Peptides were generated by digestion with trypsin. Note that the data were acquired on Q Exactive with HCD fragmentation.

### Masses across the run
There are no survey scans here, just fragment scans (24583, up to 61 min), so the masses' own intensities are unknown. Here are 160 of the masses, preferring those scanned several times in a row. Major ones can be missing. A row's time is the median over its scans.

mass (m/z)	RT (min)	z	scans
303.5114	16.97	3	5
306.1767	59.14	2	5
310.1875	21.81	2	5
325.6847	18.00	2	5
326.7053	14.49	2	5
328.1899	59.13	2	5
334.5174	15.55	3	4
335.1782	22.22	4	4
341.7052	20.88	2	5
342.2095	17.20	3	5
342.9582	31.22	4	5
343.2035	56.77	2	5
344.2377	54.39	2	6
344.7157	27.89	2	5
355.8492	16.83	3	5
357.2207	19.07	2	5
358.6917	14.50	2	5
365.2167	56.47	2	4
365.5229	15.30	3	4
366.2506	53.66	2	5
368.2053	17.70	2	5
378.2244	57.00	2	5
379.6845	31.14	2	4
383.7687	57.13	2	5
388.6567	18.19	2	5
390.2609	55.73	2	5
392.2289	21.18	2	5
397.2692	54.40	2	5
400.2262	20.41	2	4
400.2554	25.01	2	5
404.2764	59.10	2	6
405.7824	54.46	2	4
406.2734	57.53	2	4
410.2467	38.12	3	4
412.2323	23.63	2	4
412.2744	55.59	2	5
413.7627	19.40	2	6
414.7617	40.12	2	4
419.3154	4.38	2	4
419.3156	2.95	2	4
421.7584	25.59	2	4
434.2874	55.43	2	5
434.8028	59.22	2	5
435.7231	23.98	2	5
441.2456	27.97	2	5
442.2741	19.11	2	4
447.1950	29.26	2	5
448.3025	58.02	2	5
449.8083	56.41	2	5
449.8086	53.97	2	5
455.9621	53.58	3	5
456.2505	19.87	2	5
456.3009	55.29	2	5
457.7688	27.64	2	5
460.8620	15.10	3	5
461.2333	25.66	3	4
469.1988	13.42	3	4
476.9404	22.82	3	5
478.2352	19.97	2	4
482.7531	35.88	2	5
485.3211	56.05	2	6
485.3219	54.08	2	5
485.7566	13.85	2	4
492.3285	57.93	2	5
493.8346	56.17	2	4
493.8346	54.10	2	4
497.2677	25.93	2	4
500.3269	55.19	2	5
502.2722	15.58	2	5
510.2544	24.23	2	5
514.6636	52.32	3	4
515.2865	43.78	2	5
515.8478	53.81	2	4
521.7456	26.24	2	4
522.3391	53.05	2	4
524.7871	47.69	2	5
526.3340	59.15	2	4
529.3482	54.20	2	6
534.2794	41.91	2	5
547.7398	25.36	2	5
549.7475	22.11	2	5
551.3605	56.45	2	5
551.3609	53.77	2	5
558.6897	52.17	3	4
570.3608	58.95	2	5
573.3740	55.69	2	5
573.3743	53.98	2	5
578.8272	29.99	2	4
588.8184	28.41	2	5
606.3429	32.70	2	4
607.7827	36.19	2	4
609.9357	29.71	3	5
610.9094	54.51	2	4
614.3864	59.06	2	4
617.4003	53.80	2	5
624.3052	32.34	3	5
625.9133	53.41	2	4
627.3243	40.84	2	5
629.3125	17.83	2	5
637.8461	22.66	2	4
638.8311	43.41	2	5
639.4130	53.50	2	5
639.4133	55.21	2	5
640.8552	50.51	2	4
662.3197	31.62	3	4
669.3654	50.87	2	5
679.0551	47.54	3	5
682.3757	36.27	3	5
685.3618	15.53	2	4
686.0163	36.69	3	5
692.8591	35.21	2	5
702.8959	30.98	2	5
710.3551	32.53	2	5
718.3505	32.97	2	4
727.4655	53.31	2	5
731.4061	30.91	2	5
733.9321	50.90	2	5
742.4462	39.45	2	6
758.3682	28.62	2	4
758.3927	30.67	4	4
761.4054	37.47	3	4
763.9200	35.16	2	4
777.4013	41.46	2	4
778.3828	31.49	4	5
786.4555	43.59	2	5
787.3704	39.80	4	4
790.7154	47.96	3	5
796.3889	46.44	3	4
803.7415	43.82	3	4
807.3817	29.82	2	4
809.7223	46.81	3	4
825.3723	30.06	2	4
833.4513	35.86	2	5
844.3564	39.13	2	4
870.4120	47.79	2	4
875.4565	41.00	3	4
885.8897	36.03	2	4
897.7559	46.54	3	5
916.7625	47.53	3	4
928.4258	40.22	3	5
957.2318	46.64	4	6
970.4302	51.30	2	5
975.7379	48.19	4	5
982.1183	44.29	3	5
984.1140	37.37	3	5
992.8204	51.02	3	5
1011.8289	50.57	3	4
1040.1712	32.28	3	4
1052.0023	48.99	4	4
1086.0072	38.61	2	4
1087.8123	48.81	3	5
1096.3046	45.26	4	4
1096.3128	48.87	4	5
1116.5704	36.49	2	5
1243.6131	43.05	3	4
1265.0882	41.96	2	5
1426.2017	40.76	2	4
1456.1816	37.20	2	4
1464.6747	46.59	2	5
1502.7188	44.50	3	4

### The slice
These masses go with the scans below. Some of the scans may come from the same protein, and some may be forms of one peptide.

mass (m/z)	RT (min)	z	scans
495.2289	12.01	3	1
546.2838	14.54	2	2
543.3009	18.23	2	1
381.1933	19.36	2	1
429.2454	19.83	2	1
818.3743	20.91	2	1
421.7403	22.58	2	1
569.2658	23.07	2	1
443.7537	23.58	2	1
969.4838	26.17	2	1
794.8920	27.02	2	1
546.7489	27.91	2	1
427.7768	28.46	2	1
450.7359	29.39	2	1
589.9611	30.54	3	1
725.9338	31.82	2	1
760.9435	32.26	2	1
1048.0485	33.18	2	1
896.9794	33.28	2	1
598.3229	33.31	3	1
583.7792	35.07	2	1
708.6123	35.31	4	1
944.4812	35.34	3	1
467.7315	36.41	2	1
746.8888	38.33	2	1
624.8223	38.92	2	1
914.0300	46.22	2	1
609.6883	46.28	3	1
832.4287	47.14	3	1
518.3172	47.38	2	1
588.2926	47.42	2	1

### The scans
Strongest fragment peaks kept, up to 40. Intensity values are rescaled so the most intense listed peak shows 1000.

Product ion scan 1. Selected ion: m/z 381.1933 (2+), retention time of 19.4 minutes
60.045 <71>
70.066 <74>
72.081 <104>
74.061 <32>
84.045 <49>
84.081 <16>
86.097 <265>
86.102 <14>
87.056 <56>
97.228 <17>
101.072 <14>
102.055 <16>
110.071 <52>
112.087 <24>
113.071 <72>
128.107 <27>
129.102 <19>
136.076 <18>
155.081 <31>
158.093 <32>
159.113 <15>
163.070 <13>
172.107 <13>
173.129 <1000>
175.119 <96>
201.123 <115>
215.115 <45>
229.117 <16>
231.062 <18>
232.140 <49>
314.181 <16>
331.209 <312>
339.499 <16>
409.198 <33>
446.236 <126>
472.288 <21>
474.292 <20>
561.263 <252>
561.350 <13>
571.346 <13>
Peptide call: SLDDVGR
Certainty: highly likely
Other contenders: none
Marked peaks:
60.05,a1+
72.08,imm. V
86.10,imm. L/I
112.09,imm. R-NH3
158.09,y1-NH3+
173.13,a2+
175.12,y1+
201.12,b2+
215.12,y2-NH3+
229.12,internal-LD
231.06,internal-DD
232.14,y2+
314.18,y3-NH3+
331.21,y3+
446.24,y4+
561.26,y5+

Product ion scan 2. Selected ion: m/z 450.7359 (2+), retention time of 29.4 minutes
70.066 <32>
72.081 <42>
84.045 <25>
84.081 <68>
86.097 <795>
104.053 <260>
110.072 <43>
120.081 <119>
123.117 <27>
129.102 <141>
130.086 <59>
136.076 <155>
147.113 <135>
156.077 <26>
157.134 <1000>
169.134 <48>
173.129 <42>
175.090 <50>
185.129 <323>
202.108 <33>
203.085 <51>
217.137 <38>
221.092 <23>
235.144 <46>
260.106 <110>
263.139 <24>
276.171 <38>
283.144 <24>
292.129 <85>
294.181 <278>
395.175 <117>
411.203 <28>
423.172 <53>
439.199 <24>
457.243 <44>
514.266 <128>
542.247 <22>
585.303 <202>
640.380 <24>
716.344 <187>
Peptide call: ALMAGYFK
Certainty: almost certain
Other contenders: none
Marked peaks:
84.08,imm. K-NH3
86.10,imm. L/I
104.05,imm. M
120.08,imm. F
129.10,y1-H2O+
130.09,y1-NH3+
136.08,imm. Y
147.11,y1+
157.13,a2+
175.09,internal-MA-CO
185.13,b2+
203.09,internal-MA
221.09,internal-GY
260.11,internal-MAG
276.17,y2-H2O+
292.13,internal-AGY
294.18,y2+
423.17,internal-MAGY
439.20,internal-AGYF
457.24,y3+
514.27,y4+
585.30,y5+
716.34,y6+

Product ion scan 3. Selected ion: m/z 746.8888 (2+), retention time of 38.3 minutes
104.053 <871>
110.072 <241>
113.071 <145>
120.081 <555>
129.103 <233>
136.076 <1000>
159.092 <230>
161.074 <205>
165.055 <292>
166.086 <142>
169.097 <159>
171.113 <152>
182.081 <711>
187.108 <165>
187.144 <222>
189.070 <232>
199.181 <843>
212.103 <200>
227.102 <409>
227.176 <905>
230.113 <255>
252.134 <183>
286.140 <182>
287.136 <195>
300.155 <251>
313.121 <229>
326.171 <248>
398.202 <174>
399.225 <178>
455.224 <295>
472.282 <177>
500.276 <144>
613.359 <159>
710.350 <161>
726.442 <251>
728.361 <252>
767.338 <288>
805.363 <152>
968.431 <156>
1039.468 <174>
Peptide call: LIIGEVTPATQGMY
Certainty: more likely than not
Other contenders: none
Marked peaks:
104.05,imm. M
136.08,imm. Y
161.07,internal-GM-CO
169.10,internal-PA
171.11,internal-IG
182.08,y1+
189.07,internal-GM
199.18,a2+
212.10,internal-TQ-H2O
227.18,b2+
230.11,internal-TQ
286.14,internal-GEV
287.14,internal-TQG
300.16,internal-IGE
313.12,y2+
398.20,internal-PATQ
399.23,internal-IGEV
455.22,internal-PATQG
726.44,b7+
767.34,y7+

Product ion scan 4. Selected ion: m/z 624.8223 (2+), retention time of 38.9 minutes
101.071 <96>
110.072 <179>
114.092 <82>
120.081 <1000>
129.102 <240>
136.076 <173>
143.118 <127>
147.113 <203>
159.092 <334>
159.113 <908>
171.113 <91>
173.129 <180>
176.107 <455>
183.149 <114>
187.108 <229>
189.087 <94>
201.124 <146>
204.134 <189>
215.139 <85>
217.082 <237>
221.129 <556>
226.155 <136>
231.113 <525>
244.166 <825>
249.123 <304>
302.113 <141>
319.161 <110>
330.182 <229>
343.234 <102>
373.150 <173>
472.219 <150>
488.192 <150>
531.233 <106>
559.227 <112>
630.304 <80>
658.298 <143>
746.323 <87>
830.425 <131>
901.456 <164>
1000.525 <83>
Peptide call: FTVAWDWVPK
Certainty: almost certain
Other contenders: none
Marked peaks:
120.08,imm. F
129.10,y1-H2O+
143.12,internal-VA-CO
147.11,y1+
159.09,imm. W
171.11,internal-VA
173.13,internal-TV-CO
201.12,internal-TV
221.13,a2+
226.16,y2-H2O+
231.11,b2-H2O+
244.17,y2+
249.12,b2+
302.11,internal-WD
330.18,b3-H2O+
343.23,y3+
373.15,internal-AWD
472.22,internal-VAWD
488.19,internal-WDW
559.23,internal-AWDW
830.43,y6+
901.46,y7+
1000.53,y8+

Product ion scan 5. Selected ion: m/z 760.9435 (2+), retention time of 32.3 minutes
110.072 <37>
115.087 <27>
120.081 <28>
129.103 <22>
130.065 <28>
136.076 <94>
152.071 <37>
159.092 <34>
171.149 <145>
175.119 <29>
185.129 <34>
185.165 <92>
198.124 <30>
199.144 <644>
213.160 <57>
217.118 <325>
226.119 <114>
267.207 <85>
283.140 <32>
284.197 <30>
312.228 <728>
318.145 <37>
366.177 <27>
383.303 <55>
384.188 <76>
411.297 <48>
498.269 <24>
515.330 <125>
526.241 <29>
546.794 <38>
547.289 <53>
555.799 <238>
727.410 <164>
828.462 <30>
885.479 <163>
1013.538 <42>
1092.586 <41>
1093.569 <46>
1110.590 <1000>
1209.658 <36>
Peptide call: VVLVPQGTPDVQLR
Certainty: almost certain
Other contenders: none
Marked peaks:
171.15,a2+
175.12,y1+
185.17,internal-VL-CO
198.12,internal-PQ-CO
199.14,b2+
213.16,internal-VL
226.12,internal-PQ
283.14,internal-PQG
312.23,b3+
383.30,a4+
384.19,internal-PQGT
411.30,b4+
498.27,y9-H2O++
515.33,y4+
546.79,y10-H2O++
547.29,y10-NH3++
555.80,y10++
727.41,y6+
828.46,y7+
885.48,y8+
1013.54,y9+
1092.59,y10-H2O+
1093.57,y10-NH3+
1110.59,y10+
1209.66,y11+

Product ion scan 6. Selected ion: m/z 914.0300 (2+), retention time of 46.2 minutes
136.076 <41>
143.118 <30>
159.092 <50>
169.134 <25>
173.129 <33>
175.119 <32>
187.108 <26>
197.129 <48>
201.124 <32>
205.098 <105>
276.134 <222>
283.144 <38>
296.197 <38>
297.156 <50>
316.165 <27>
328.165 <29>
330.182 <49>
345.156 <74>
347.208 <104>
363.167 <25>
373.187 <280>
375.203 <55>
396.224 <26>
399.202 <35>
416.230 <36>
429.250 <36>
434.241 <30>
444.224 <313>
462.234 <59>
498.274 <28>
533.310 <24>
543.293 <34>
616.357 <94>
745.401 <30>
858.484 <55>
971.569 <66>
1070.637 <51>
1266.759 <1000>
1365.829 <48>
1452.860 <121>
Peptide call: FGAVSVPVVILEGVVWR
Certainty: almost certain
Other contenders: none
Marked peaks:
159.09,imm. W
169.13,internal-VP-CO
175.12,y1+
187.11,internal-VS
197.13,internal-VP
205.10,b2+
276.13,b3+
296.20,internal-VPV
347.21,a4+
375.20,b4+
434.24,a5+
444.22,b5-H2O+
462.23,b5+
543.29,b6-H2O+
616.36,y5+
745.40,y6+
858.48,y7+
971.57,y8+
1070.64,y9+
1266.76,y11+
1365.83,y12+
1452.86,y13+

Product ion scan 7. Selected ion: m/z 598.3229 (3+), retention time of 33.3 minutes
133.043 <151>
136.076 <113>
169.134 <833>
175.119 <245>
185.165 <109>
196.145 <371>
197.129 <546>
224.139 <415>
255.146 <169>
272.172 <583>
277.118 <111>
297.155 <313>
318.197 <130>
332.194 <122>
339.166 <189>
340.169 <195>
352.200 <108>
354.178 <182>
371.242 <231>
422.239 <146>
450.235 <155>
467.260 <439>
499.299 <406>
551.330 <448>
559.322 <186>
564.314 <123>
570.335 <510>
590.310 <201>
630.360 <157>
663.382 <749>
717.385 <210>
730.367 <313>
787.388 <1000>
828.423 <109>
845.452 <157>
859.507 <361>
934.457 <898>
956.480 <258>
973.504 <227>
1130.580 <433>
Peptide call: LGPAQPVPVFGC(+57.02)AQVPR
Certainty: almost certain
Other contenders: none
Marked peaks:
133.04,imm. C(cam)
169.13,internal-PV-CO
175.12,y1+
197.13,internal-PV
255.15,y2-NH3+
272.17,y2+
297.16,internal-PAQ
354.18,internal-GPAQ
371.24,y3+
422.24,internal-QPVP
450.24,b5-NH3+
467.26,b5+
499.30,y4+
564.31,b6+
570.34,y5+
663.38,b7+
730.37,y6+
787.39,y7+
859.51,b9+
934.46,y8+
1130.58,y10+

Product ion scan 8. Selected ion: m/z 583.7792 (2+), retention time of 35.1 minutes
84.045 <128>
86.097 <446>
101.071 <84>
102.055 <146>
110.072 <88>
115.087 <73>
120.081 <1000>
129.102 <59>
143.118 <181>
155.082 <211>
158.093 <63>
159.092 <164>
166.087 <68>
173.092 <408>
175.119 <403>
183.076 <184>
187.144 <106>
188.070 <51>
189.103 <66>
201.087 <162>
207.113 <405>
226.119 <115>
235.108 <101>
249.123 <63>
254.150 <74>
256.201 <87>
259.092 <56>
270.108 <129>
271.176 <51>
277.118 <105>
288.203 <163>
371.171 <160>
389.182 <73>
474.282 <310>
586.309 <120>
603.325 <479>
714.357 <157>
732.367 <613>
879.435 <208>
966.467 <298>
Peptide call: EASFEEWLR
Certainty: almost certain
Other contenders: none
Marked peaks:
84.05,imm. E-H2O
86.10,imm. L/I
102.06,a1+
120.08,imm. F
158.09,y1-NH3+
159.09,imm. W
173.09,a2+
175.12,y1+
183.08,b2-H2O+
201.09,b2+
207.11,internal-SF-CO
235.11,internal-SF
249.12,internal-FE-CO
259.09,internal-EE
270.11,b3-H2O+
271.18,y2-NH3+
277.12,internal-FE
288.20,y2+
474.28,y3+
603.33,y4+
714.36,y5-H2O+
732.37,y5+
879.44,y6+
966.47,y7+

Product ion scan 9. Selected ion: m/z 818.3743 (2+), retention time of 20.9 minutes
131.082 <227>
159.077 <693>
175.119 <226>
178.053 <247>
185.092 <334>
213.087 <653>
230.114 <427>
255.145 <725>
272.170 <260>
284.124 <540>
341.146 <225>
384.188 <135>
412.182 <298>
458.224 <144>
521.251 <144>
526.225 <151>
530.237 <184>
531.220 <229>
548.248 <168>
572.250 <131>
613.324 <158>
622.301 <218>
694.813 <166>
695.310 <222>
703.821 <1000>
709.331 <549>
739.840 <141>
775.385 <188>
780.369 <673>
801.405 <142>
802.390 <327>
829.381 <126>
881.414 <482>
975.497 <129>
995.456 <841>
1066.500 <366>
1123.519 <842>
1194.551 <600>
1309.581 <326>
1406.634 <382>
Peptide call: SAAPDAGANTASTTNMR
Certainty: almost certain
Other contenders: none
Marked peaks:
131.08,a2+
159.08,b2+
175.12,y1+
185.09,internal-PD-CO
213.09,internal-PD
230.11,b3+
284.12,internal-APD
341.15,internal-PDAG
412.18,internal-PDAGA
521.25,y4+
526.23,internal-PDAGAN
622.30,y5+
694.81,y14-H2O++
695.31,y14-NH3++
703.82,y14++
709.33,y6+
780.37,y7+
881.41,y8+
995.46,y9+
1066.50,y10+
1123.52,y11+
1194.55,y12+
1309.58,y13+
1406.63,y14+

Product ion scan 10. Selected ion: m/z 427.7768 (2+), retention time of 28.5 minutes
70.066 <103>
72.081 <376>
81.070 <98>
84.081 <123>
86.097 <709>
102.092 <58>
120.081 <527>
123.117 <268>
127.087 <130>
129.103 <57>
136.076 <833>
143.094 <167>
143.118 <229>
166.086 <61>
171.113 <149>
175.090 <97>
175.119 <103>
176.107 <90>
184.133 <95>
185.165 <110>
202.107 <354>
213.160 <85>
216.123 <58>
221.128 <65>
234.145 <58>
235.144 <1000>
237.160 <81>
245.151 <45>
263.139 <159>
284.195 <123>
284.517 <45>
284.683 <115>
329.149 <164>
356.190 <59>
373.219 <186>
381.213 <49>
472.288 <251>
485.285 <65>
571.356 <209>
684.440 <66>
Peptide call: GLLVVPTR
Certainty: almost certain
Other contenders: none
Marked peaks:
70.07,imm. P
72.08,imm. V
86.10,imm. L/I
143.12,a2+
171.11,b2+
175.12,y1+
284.20,b3+
356.19,y3-NH3+
373.22,y3+
472.29,y4+
571.36,y5+
684.44,y6+

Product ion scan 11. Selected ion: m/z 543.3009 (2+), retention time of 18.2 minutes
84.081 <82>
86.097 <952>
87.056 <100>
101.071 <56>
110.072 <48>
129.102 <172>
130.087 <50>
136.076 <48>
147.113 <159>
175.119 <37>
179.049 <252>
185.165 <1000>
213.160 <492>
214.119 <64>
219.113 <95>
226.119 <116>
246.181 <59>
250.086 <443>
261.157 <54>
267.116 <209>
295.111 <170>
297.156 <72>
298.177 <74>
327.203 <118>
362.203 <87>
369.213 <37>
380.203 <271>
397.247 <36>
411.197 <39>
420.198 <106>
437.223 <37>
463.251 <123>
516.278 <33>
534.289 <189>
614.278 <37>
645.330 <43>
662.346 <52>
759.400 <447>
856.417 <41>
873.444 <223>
Peptide call: LVNPQATTNK
Certainty: almost certain
Other contenders: none
Marked peaks:
84.08,imm. K-NH3
86.10,imm. L/I
87.06,imm. N
101.07,imm. Q
129.10,y1-H2O+
130.09,y1-NH3+
147.11,y1+
185.17,a2+
213.16,b2+
214.12,internal-VN
226.12,internal-PQ
261.16,y2+
297.16,internal-PQA
327.20,b3+
362.20,y3+
380.20,y7++
411.20,internal-NPQA
437.22,y8++
463.25,y4+
516.28,y5-H2O+
534.29,y5+
662.35,y6+
759.40,y7+
856.42,y8-NH3+
873.44,y8+

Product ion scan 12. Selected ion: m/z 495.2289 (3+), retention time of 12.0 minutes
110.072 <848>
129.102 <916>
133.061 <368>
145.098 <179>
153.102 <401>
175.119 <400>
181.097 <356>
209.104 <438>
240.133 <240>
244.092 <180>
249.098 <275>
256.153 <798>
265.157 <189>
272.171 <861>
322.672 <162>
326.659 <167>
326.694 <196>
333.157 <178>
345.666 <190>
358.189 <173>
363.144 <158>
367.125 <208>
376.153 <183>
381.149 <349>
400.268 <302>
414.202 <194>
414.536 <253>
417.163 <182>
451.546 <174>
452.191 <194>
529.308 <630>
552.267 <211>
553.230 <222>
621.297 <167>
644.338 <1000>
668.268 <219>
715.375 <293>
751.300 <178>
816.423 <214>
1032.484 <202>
Peptide call: DQHATDTADEKPR
Certainty: almost certain
Other contenders: none
Marked peaks:
110.07,imm. H
175.12,y1+
209.10,internal-HA
244.09,b2+
256.15,y4-H2O++
265.16,y4++
272.17,y2+
322.67,y5++
358.19,y6++
363.14,b3-H2O+
376.15,b7-H2O++
381.15,b3+
400.27,y3+
414.20,y11+++
414.54,y11+++ isotope
417.16,internal-TADE
452.19,b4+
529.31,y4+
552.27,y10++
553.23,b5+
644.34,y5+
668.27,b6+
715.38,y6+
751.30,b7-H2O+
816.42,y7+
1032.48,y9+

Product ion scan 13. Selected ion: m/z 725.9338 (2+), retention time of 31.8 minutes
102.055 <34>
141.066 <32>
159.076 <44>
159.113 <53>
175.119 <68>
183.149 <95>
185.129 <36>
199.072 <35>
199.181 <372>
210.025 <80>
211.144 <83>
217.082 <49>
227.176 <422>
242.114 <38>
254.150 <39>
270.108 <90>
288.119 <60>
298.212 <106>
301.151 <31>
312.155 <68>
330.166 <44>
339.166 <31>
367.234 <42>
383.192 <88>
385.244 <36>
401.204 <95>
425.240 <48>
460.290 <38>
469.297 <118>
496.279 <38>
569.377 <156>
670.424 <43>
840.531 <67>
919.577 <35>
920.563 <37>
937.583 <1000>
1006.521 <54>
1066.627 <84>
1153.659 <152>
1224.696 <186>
Peptide call: ILASEPLGTPVVVR
Certainty: almost certain
Other contenders: none
Marked peaks:
102.06,imm. E
141.07,internal-AS-H2O
159.08,internal-AS
175.12,y1+
183.15,internal-PL-CO
185.13,internal-LA
199.07,internal-SE-H2O
199.18,a2+
211.14,internal-PL
217.08,internal-SE
227.18,b2+
270.11,internal-ASE-H2O
288.12,internal-ASE
298.21,b3+
367.23,b4-H2O+
385.24,b4+
401.20,internal-LASE
460.29,y9-H2O++
469.30,y9++
496.28,b5-H2O+
569.38,y5+
670.42,y6+
840.53,y8+
919.58,y9-H2O+
920.56,y9-NH3+
937.58,y9+
1066.63,y10+
1153.66,y11+
1224.70,y12+

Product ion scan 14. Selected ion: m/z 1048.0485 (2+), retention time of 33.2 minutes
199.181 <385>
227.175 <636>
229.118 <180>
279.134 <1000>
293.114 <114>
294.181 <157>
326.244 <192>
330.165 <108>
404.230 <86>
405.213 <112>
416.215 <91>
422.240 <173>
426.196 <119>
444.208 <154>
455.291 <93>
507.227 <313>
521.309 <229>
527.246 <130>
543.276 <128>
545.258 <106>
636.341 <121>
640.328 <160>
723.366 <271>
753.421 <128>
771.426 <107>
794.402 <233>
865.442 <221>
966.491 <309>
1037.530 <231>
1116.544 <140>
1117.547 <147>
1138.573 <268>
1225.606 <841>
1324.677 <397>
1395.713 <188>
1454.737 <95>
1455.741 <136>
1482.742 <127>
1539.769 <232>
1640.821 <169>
Peptide call: LIVETGSAVSTATAASDVQFK
Certainty: almost certain
Other contenders: none
Marked peaks:
199.18,a2+
227.18,b2+
229.12,internal-VE
294.18,y2+
326.24,b3+
330.17,internal-VET
404.23,y3-H2O+
405.21,y3-NH3+
422.24,y3+
455.29,b4+
521.31,y4+
636.34,y5+
723.37,y6+
753.42,b8-H2O+
771.43,b8+
794.40,y7+
865.44,y8+
966.49,y9+
1037.53,y10+
1138.57,y11+
1225.61,y12+
1324.68,y13+
1395.71,y14+
1482.74,y15+
1539.77,y16+
1640.82,y17+

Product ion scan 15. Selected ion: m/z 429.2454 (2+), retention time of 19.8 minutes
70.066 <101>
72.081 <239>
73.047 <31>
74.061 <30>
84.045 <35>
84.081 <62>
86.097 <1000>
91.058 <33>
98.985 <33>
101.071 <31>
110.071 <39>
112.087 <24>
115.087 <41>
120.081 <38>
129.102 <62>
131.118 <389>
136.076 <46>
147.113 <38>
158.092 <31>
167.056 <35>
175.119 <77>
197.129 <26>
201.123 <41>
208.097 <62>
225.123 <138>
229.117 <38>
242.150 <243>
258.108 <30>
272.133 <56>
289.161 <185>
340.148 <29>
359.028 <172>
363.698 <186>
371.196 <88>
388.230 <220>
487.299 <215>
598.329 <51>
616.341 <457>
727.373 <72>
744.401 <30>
Peptide call: LQEVVGGR
Certainty: almost certain
Other contenders: none
Marked peaks:
72.08,imm. V
84.05,imm. E-H2O
86.10,imm. L/I
101.07,imm. Q
112.09,imm. R-NH3
158.09,y1-NH3+
175.12,y1+
201.12,internal-EV-CO
225.12,b2-NH3+
229.12,internal-EV
242.15,b2+
258.11,internal-QE
272.13,y3-NH3+
289.16,y3+
363.70,y7-H2O++
371.20,b3+
388.23,y4+
487.30,y5+
598.33,y6-H2O+
616.34,y6+
727.37,y7-NH3+
744.40,y7+

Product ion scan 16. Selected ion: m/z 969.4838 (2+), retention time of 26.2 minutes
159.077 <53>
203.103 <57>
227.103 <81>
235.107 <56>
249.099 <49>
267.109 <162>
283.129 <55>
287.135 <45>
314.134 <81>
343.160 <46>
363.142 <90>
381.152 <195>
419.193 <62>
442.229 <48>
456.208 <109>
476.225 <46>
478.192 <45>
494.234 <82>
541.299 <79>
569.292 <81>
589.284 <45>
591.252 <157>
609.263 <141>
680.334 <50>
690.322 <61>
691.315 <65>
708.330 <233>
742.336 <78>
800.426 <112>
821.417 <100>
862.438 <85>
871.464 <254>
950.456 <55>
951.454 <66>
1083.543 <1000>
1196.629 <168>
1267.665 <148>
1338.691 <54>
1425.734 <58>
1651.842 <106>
Peptide call: SAQPESAALPDAPASTAPTR
Certainty: highly likely
Other contenders: none
Marked peaks:
159.08,b2+
227.10,internal-PE
287.14,b3+
314.13,internal-PES
456.21,internal-PESAA
569.29,internal-PESAAL
742.34,b8+
800.43,y8+
871.46,y9+
1083.54,y11+
1196.63,y12+
1267.67,y13+
1338.69,y14+
1425.73,y15+
1651.84,y17+

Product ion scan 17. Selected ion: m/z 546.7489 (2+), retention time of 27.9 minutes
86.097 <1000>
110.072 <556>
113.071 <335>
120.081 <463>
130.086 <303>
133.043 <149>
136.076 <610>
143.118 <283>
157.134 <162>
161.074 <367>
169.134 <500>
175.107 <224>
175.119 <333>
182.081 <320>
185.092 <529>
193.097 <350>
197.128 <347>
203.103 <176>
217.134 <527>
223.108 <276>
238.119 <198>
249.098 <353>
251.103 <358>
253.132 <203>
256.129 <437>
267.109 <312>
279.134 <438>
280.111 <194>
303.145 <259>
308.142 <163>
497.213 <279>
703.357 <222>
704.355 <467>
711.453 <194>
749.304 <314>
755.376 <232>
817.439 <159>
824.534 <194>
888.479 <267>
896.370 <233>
Peptide call: VPFGTC(+57.02)QHF
Certainty: more likely than not
Other contenders: none
Marked peaks:
110.07,imm. H
120.08,imm. F
133.04,imm. C(cam)
169.13,a2+
197.13,b2+
303.15,y2+
497.21,y8++
749.30,y6+
896.37,y7+

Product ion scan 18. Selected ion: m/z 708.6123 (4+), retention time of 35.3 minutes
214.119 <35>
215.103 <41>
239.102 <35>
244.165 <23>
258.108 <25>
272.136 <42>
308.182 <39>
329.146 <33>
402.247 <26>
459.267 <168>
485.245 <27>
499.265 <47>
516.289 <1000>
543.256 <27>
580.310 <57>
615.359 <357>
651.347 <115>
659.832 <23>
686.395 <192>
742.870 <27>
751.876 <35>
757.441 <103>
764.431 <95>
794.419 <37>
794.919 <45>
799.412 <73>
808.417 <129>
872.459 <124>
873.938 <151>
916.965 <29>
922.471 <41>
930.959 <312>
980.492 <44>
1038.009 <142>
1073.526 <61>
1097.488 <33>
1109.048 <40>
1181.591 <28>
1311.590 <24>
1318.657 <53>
Peptide call: LSLEHAIGTVC(+57.02)HPSLMNVDAAVGGLNR
Certainty: almost certain
Other contenders: none
Marked peaks:
214.12,internal-NV
215.10,internal-VD
258.11,internal-DAA
272.14,y2-NH3+
308.18,y6++
329.15,internal-NVD
402.25,y3+
459.27,y4+
499.27,y5-NH3+
516.29,y5+
543.26,internal-PSLMN
580.31,b5+
615.36,y6+
651.35,b6+
659.83,b12++
686.40,y7+
742.87,b14-H2O++
751.88,b14++
764.43,b7+
799.41,b15-H2O++
808.42,b15++
872.46,y9+
873.94,b16++
930.96,b17++
980.49,b18++
1038.01,b19++
1073.53,b20++
1109.05,b21++
1181.59,b11+
1318.66,b12+

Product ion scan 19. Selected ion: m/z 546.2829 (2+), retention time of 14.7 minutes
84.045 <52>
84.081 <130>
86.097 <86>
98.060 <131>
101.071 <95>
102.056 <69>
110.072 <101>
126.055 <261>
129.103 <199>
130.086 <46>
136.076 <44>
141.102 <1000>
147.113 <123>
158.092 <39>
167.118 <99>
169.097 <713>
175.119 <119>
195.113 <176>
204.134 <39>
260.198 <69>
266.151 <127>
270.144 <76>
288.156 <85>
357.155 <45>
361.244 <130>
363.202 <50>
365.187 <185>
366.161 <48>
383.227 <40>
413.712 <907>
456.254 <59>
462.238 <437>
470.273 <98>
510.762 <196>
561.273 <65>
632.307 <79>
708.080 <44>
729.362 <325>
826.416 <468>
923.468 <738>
Peptide call: APPPPAGSGGAGR
Certainty: almost certain
Other contenders: none
Marked peaks:
141.10,a2+
158.09,y1-NH3+
167.12,internal-PP-CO
169.10,b2+
175.12,y1+
195.11,internal-PP
266.15,b3+
363.20,b4+
365.19,y9++
413.71,y10++
462.24,y11++
510.76,y12++
561.27,y7+
632.31,y8+
729.36,y9+
826.42,y10+
923.47,y11+

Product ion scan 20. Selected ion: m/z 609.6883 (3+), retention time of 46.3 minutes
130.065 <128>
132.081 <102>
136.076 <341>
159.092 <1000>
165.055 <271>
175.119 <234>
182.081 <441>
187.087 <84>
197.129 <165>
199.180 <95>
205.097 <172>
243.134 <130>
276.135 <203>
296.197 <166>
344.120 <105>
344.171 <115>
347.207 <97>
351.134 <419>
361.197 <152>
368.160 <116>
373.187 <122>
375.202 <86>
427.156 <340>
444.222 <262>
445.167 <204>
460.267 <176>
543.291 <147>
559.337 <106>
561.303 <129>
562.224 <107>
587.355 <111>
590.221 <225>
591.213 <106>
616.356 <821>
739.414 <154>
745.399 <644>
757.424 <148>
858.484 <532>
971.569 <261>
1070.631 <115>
The same neutral mass as scan 6, at another charge and at about the same time. Recurring here: that scan's b3+, b4+, y1+, y5+, y6+, y7+, y8+ and y9+.
Peptide call: FGAVSVPVVILEGVVWR
Certainty: almost certain
Other contenders: none
Marked peaks:
159.09,imm. W
175.12,y1+
187.09,b2-H2O+
197.13,internal-VP
205.10,b2+
243.13,internal-LE
276.14,b3+
296.20,internal-VPV
344.17,y2-NH3+
347.21,a4+
361.20,y2+
375.20,b4+
444.22,b5-H2O+
460.27,y3+
543.29,b6-H2O+
559.34,y4+
561.30,b6+
616.36,y5+
739.41,b8-H2O+
745.40,y6+
757.42,b8+
858.48,y7+
971.57,y8+
1070.63,y9+

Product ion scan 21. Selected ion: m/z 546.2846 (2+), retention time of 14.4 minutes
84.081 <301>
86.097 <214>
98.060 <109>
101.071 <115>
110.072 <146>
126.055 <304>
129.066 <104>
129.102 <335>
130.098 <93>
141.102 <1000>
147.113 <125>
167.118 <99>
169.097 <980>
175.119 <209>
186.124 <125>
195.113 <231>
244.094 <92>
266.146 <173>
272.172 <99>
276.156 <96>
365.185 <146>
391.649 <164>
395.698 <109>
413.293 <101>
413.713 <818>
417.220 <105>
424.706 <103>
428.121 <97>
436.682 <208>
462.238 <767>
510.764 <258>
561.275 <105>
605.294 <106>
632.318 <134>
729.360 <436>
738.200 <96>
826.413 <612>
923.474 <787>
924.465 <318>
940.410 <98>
Same precursor as scan 19 and at about the same time. Recurring here: that scan's y8+, y9+, y9++, y10+, y10++, y11+, y11++ and y12++.
Peptide call: APPPPAGSGGAGR
Certainty: almost certain
Other contenders: none
Marked peaks:
101.07,internal-AG-CO
129.07,internal-AG
141.10,a2+
167.12,internal-PP-CO
169.10,b2+
175.12,y1+
195.11,internal-PP
266.15,b3+
365.19,y9++
413.71,y10++
417.22,y5+
462.24,y11++
510.76,y12++
561.28,y7+
632.32,y8+
729.36,y9+
826.41,y10+
923.47,y11+

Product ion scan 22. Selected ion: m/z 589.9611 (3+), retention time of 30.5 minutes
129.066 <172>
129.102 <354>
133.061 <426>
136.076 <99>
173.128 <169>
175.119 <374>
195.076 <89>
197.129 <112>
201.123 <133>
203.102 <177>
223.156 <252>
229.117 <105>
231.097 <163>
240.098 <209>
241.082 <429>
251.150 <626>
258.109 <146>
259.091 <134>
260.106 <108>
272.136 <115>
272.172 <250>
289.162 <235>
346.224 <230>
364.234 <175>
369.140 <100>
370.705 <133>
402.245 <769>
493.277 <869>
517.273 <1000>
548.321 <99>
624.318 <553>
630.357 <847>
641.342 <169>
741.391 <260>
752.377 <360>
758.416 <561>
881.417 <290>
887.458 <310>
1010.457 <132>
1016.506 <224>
Peptide call: HLLEMQEEQLDLNR
Certainty: almost certain
Other contenders: none
Marked peaks:
175.12,y1+
201.12,internal-LD-CO
223.16,a2+
229.12,internal-LD
231.10,internal-EE-CO
240.10,internal-QE-H2O
241.08,internal-EE-H2O
251.15,b2+
258.11,internal-QE
259.09,internal-EE
260.11,internal-MQ
272.14,y2-NH3+
289.16,y2+
346.22,b3-H2O+
364.23,b3+
370.71,y6-H2O++
402.25,y3+
493.28,b4+
517.27,y4+
624.32,b5+
630.36,y5+
741.39,y6-NH3+
752.38,b6+
758.42,y6+
881.42,b7+
887.46,y7+
1010.46,b8+
1016.51,y8+

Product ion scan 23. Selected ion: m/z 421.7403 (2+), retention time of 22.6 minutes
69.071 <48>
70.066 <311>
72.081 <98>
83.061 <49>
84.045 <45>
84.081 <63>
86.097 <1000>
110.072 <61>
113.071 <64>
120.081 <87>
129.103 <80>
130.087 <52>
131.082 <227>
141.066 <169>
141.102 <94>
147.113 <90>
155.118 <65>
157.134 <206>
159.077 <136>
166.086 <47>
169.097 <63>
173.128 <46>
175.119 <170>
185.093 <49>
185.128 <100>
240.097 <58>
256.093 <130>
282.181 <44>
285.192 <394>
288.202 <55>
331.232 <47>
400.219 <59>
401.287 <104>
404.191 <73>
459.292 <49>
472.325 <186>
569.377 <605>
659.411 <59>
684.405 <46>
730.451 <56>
Peptide call: ASDPALLR
Certainty: almost certain
Other contenders: none
Marked peaks:
70.07,imm. P
86.10,imm. L/I
131.08,a2+
141.07,b2-H2O+
141.10,internal-PA-CO
157.13,internal-AL-CO
159.08,b2+
169.10,internal-PA
175.12,y1+
185.13,internal-AL
256.09,b3-H2O+
282.18,internal-PAL
285.19,y5++
288.20,y2+
401.29,y3+
472.33,y4+
569.38,y5+
684.41,y6+

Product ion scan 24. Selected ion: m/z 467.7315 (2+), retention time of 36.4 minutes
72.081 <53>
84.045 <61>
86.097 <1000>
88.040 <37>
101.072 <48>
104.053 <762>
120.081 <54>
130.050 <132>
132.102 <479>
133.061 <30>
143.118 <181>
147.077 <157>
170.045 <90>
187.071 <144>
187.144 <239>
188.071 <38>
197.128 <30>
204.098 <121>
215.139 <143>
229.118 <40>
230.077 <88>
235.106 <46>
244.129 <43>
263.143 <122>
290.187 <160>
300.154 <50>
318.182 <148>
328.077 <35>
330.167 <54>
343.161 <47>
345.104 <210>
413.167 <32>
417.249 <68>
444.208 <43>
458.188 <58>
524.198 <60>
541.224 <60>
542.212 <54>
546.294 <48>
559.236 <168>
Peptide call: (+57.02)-GDLTLDML
Certainty: about even
Other contenders: GD(+57.02)LTLDML (less likely)
Marked peaks for the leading candidate:
86.10,imm. L/I
88.04,imm. D
104.05,imm. M
132.10,y1+
187.14,internal-LT-CO
197.13,internal-LT-H2O
215.14,internal-LT
229.12,internal-DL
230.08,b2+
263.14,y2+
330.17,internal-DLT
343.16,b3+
444.21,b4+

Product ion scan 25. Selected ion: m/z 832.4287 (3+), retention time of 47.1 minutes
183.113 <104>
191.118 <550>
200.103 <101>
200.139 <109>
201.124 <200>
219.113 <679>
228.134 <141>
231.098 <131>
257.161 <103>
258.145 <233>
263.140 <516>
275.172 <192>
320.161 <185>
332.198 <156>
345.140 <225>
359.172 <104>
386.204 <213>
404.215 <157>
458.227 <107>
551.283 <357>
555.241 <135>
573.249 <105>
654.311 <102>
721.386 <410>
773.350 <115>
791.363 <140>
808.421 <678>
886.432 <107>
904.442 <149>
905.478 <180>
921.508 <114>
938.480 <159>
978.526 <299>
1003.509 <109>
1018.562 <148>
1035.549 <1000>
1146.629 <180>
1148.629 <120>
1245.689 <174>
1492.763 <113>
Peptide call: AFLSAADDLVTENLGGLSGLFEQK
Certainty: almost certain
Other contenders: none
Marked peaks:
183.11,internal-LS-H2O
191.12,a2+
200.14,internal-NL-CO
201.12,internal-LS
219.11,b2+
228.13,internal-NL
231.10,internal-TE
257.16,y2-H2O+
258.15,y2-NH3+
275.17,y2+
332.20,b3+
345.14,internal-TEN
386.20,y3-H2O+
404.22,y3+
458.23,internal-TENL
551.28,y4+
721.39,y6+
773.35,b8-H2O+
791.36,b8+
808.42,y7+
886.43,b9-H2O+
904.44,b9+
921.51,y8+
978.53,y9+
1003.51,b10+
1035.55,y10+
1148.63,y11+
1492.76,y14+

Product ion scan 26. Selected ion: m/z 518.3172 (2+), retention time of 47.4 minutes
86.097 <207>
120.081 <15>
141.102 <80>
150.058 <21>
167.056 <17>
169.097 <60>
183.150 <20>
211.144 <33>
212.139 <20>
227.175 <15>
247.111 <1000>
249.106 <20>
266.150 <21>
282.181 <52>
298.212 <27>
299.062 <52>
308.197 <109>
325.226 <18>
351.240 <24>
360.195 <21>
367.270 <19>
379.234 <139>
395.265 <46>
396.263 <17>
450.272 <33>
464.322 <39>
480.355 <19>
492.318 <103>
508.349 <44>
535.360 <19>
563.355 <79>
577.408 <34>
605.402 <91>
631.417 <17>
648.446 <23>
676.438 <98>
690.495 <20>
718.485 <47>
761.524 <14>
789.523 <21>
Peptide call: APPLALLLPM
Certainty: almost certain
Other contenders: none
Marked peaks:
86.10,imm. L/I
141.10,a2+
150.06,y1+
169.10,b2+
183.15,internal-PL-CO
211.14,internal-PL
227.18,internal-LL
247.11,y2+
266.15,b3+
282.18,internal-PLA
298.21,internal-LAL
308.20,internal-PPL
351.24,a4+
360.20,y3+
379.23,b4+
395.27,internal-PLAL
450.27,b5+
492.32,internal-PPLAL
508.35,internal-PLALL
535.36,a6+
563.36,b6+
605.40,internal-PPLALL
648.45,a7+
676.44,b7+
761.52,a8+
789.52,b8+

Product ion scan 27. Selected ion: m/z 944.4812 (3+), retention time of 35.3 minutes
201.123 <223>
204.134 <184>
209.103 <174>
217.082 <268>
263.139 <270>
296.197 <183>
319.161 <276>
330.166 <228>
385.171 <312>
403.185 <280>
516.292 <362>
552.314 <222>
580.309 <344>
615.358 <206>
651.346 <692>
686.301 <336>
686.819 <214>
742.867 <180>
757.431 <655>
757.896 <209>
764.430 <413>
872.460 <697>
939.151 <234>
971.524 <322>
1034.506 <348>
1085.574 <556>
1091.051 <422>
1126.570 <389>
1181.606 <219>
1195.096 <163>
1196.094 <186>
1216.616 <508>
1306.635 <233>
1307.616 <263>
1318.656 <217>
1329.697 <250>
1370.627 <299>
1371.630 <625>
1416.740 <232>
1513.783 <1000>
Same neutral mass as scan 18, in a different charge state and at about the same time. The peaks in common include that scan's b5+, b6+, b7+, b11+, b12+, y5+, y6+ and y9+.
Peptide call: LSLEHAIGTVC(+57.02)HPSLMNVDAAVGGLNR
Certainty: almost certain
Other contenders: none
Marked peaks:
201.12,b2+
209.10,internal-HA
296.20,b3-H2O+
330.17,internal-SLE
516.29,y5+
552.31,a5+
580.31,b5+
615.36,y6+
651.35,b6+
742.87,b14-H2O++
757.43,y8+
764.43,b7+
872.46,y9+
971.52,y10+
1034.51,y20++
1085.57,y11+
1091.05,y21++
1126.57,y22++
1181.61,b11+
1195.10,y23++
1216.62,y12+
1318.66,b12+
1329.70,y13+
1416.74,y14+
1513.78,y15+

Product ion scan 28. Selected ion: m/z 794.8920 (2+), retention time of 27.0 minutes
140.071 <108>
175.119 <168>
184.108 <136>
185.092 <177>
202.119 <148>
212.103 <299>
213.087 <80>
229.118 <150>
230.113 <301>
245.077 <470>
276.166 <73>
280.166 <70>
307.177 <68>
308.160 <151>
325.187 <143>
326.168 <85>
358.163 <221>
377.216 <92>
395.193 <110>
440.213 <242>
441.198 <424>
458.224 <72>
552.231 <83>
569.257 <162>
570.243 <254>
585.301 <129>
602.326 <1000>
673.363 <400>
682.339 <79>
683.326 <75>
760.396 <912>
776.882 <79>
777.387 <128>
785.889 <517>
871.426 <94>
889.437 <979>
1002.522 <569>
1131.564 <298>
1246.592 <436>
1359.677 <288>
Peptide call: QTLDELESAPQTTR
Certainty: almost certain
Other contenders: none
Marked peaks:
175.12,y1+
202.12,a2+
212.10,b2-H2O+
213.09,b2-NH3+
229.12,internal-LD
230.11,b2+
245.08,internal-DE
276.17,y2+
325.19,b3-H2O+
326.17,b3-NH3+
358.16,internal-LDE
377.22,y3+
440.21,b4-H2O+
441.20,b4-NH3+
458.22,b4+
569.26,b5-H2O+
570.24,b5-NH3+
585.30,y5-NH3+
602.33,y5+
673.36,y6+
682.34,b6-H2O+
683.33,b6-NH3+
760.40,y7+
785.89,precursor-H2O++
871.43,y8-H2O+
889.44,y8+
1002.52,y9+
1131.56,y10+
1246.59,y11+
1359.68,y12+

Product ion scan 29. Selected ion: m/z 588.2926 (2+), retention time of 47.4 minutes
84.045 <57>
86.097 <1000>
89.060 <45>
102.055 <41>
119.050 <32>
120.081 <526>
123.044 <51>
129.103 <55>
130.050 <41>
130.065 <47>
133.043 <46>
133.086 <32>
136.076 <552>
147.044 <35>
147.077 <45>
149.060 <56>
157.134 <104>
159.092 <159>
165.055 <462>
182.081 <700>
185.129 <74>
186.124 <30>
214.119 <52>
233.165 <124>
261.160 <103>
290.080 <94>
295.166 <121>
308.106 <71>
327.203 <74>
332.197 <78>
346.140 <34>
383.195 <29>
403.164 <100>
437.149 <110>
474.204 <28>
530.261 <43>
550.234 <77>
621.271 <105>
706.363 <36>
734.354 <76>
Peptide call: ALFC(+57.02)EIFLY
Certainty: almost certain
Other contenders: none
Marked peaks:
84.05,imm. E-H2O
86.10,imm. L/I
102.06,imm. E
120.08,imm. F
133.04,imm. C(cam)
136.08,imm. Y
157.13,a2+
182.08,y1+
185.13,b2+
233.17,internal-LF-CO
261.16,internal-LF
290.08,internal-C(+57.02)E
295.17,y2+
308.11,internal-FC(+57.02)
332.20,b3+
403.16,internal-C(+57.02)EI
437.15,internal-FC(+57.02)E
550.23,internal-LFC(+57.02)E
621.27,b5+
706.36,a6+
734.35,b6+

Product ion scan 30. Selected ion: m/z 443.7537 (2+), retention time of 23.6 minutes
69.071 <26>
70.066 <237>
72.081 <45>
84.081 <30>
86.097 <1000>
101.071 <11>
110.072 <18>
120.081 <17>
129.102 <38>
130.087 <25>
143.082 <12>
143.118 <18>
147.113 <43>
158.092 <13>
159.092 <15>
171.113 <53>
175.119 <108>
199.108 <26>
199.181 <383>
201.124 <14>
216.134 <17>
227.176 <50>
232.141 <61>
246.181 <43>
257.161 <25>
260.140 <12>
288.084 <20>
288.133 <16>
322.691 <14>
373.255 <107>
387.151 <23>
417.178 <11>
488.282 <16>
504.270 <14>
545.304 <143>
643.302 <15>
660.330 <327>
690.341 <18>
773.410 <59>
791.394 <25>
Peptide call: IIDGDVVR
Certainty: almost certain
Other contenders: none
Marked peaks:
72.08,imm. V
86.10,imm. L/I
158.09,y1-NH3+
175.12,y1+
199.18,a2+
227.18,b2+
257.16,y2-NH3+
288.08,internal-DGD
373.26,y3+
387.15,internal-DGDV
488.28,y4+
545.30,y5+
643.30,y6-NH3+
660.33,y6+
773.41,y7+

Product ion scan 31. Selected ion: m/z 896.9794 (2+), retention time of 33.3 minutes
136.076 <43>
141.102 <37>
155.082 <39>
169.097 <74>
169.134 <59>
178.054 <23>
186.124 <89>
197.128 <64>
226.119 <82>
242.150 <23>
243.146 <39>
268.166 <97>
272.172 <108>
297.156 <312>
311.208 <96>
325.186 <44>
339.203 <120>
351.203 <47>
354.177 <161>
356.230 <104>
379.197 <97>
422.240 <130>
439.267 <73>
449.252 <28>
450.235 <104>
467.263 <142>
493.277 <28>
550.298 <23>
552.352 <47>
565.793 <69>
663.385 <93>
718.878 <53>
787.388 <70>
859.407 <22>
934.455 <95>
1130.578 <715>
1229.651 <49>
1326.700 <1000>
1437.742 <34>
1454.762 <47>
Same neutral mass as scan 7, in a different charge state and at about the same time. The peaks in common include scan 7's b5+, b7+, y2+, y7+, y8+ and y10+.
Peptide call: LGPAQPVPVFGC(+57.02)AQVPR
Certainty: almost certain
Other contenders: none
Marked peaks:
141.10,internal-PA-CO
155.08,internal-GP
169.10,internal-PA
169.13,internal-PV-CO
197.13,internal-PV
226.12,internal-QP
268.17,b3+
272.17,y2+
297.16,internal-PAQ
311.21,a4+
325.19,internal-QPV
339.20,b4+
354.18,internal-GPAQ
422.24,internal-QPVP
439.27,a5+
449.25,b5-H2O+
450.24,b5-NH3+
467.26,b5+
493.28,internal-PAQPV
565.79,y10++
663.39,b7+
787.39,y7+
934.46,y8+
1130.58,y10+
1229.65,y11+
1326.70,y12+
1437.74,y13-NH3+
1454.76,y13+

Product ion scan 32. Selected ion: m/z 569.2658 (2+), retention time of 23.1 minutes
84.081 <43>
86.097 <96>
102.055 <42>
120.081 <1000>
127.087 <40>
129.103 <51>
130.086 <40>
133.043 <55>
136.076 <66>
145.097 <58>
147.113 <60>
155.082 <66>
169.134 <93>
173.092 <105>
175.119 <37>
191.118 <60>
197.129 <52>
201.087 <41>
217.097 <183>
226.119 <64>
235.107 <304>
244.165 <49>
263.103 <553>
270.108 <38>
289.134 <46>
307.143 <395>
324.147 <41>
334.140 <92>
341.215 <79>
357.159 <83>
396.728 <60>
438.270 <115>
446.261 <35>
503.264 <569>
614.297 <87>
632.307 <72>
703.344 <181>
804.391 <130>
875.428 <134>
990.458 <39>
Peptide call: FDATAEPVC(+57.02)K
Certainty: almost certain
Other contenders: none
Marked peaks:
84.08,imm. K-NH3
102.06,imm. E
120.08,imm. F
129.10,y1-H2O+
130.09,y1-NH3+
133.04,imm. C(cam)
145.10,internal-AT-CO
147.11,y1+
155.08,internal-AT-H2O
169.13,internal-PV-CO
173.09,internal-AT
197.13,internal-PV
201.09,internal-AE
235.11,a2+
263.10,b2+
289.13,y2-H2O+
307.14,y2+
334.14,b3+
357.16,internal-PVC(+57.02)
503.26,y4+
614.30,y5-H2O+
632.31,y5+
703.34,y6+
804.39,y7+
875.43,y8+
990.46,y9+

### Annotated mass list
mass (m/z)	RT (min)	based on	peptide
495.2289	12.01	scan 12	DQHATDTADEKPR
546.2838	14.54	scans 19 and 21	APPPPAGSGGAGR
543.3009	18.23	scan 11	LVNPQATTNK
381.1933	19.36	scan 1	SLDDVGR
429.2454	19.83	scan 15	LQEVVGGR
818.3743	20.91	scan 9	SAAPDAGANTASTTNMR
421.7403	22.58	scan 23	ASDPALLR
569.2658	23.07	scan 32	FDATAEPVC(+57.02)K
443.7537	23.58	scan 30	IIDGDVVR
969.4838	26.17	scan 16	SAQPESAALPDAPASTAPTR
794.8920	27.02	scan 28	QTLDELESAPQTTR
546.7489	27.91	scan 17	VPFGTC(+57.02)QHF (uncertain)
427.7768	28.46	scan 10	GLLVVPTR
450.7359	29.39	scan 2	ALMAGYFK
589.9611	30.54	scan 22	HLLEMQEEQLDLNR
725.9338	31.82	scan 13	ILASEPLGTPVVVR
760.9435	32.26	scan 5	VVLVPQGTPDVQLR
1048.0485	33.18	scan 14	LIVETGSAVSTATAASDVQFK
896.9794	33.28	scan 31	LGPAQPVPVFGC(+57.02)AQVPR
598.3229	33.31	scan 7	LGPAQPVPVFGC(+57.02)AQVPR
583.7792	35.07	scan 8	EASFEEWLR
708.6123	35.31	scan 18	LSLEHAIGTVC(+57.02)HPSLMNVDAAVGGLNR
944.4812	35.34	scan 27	LSLEHAIGTVC(+57.02)HPSLMNVDAAVGGLNR
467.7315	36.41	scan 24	(+57.02)-GDLTLDML (uncertain)
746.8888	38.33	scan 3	LIIGEVTPATQGMY (uncertain)
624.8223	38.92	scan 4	FTVAWDWVPK
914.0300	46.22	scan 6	FGAVSVPVVILEGVVWR
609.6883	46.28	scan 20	FGAVSVPVVILEGVVWR
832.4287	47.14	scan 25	AFLSAADDLVTENLGGLSGLFEQK
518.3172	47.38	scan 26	APPLALLLPM
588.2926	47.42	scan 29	ALFC(+57.02)EIFLY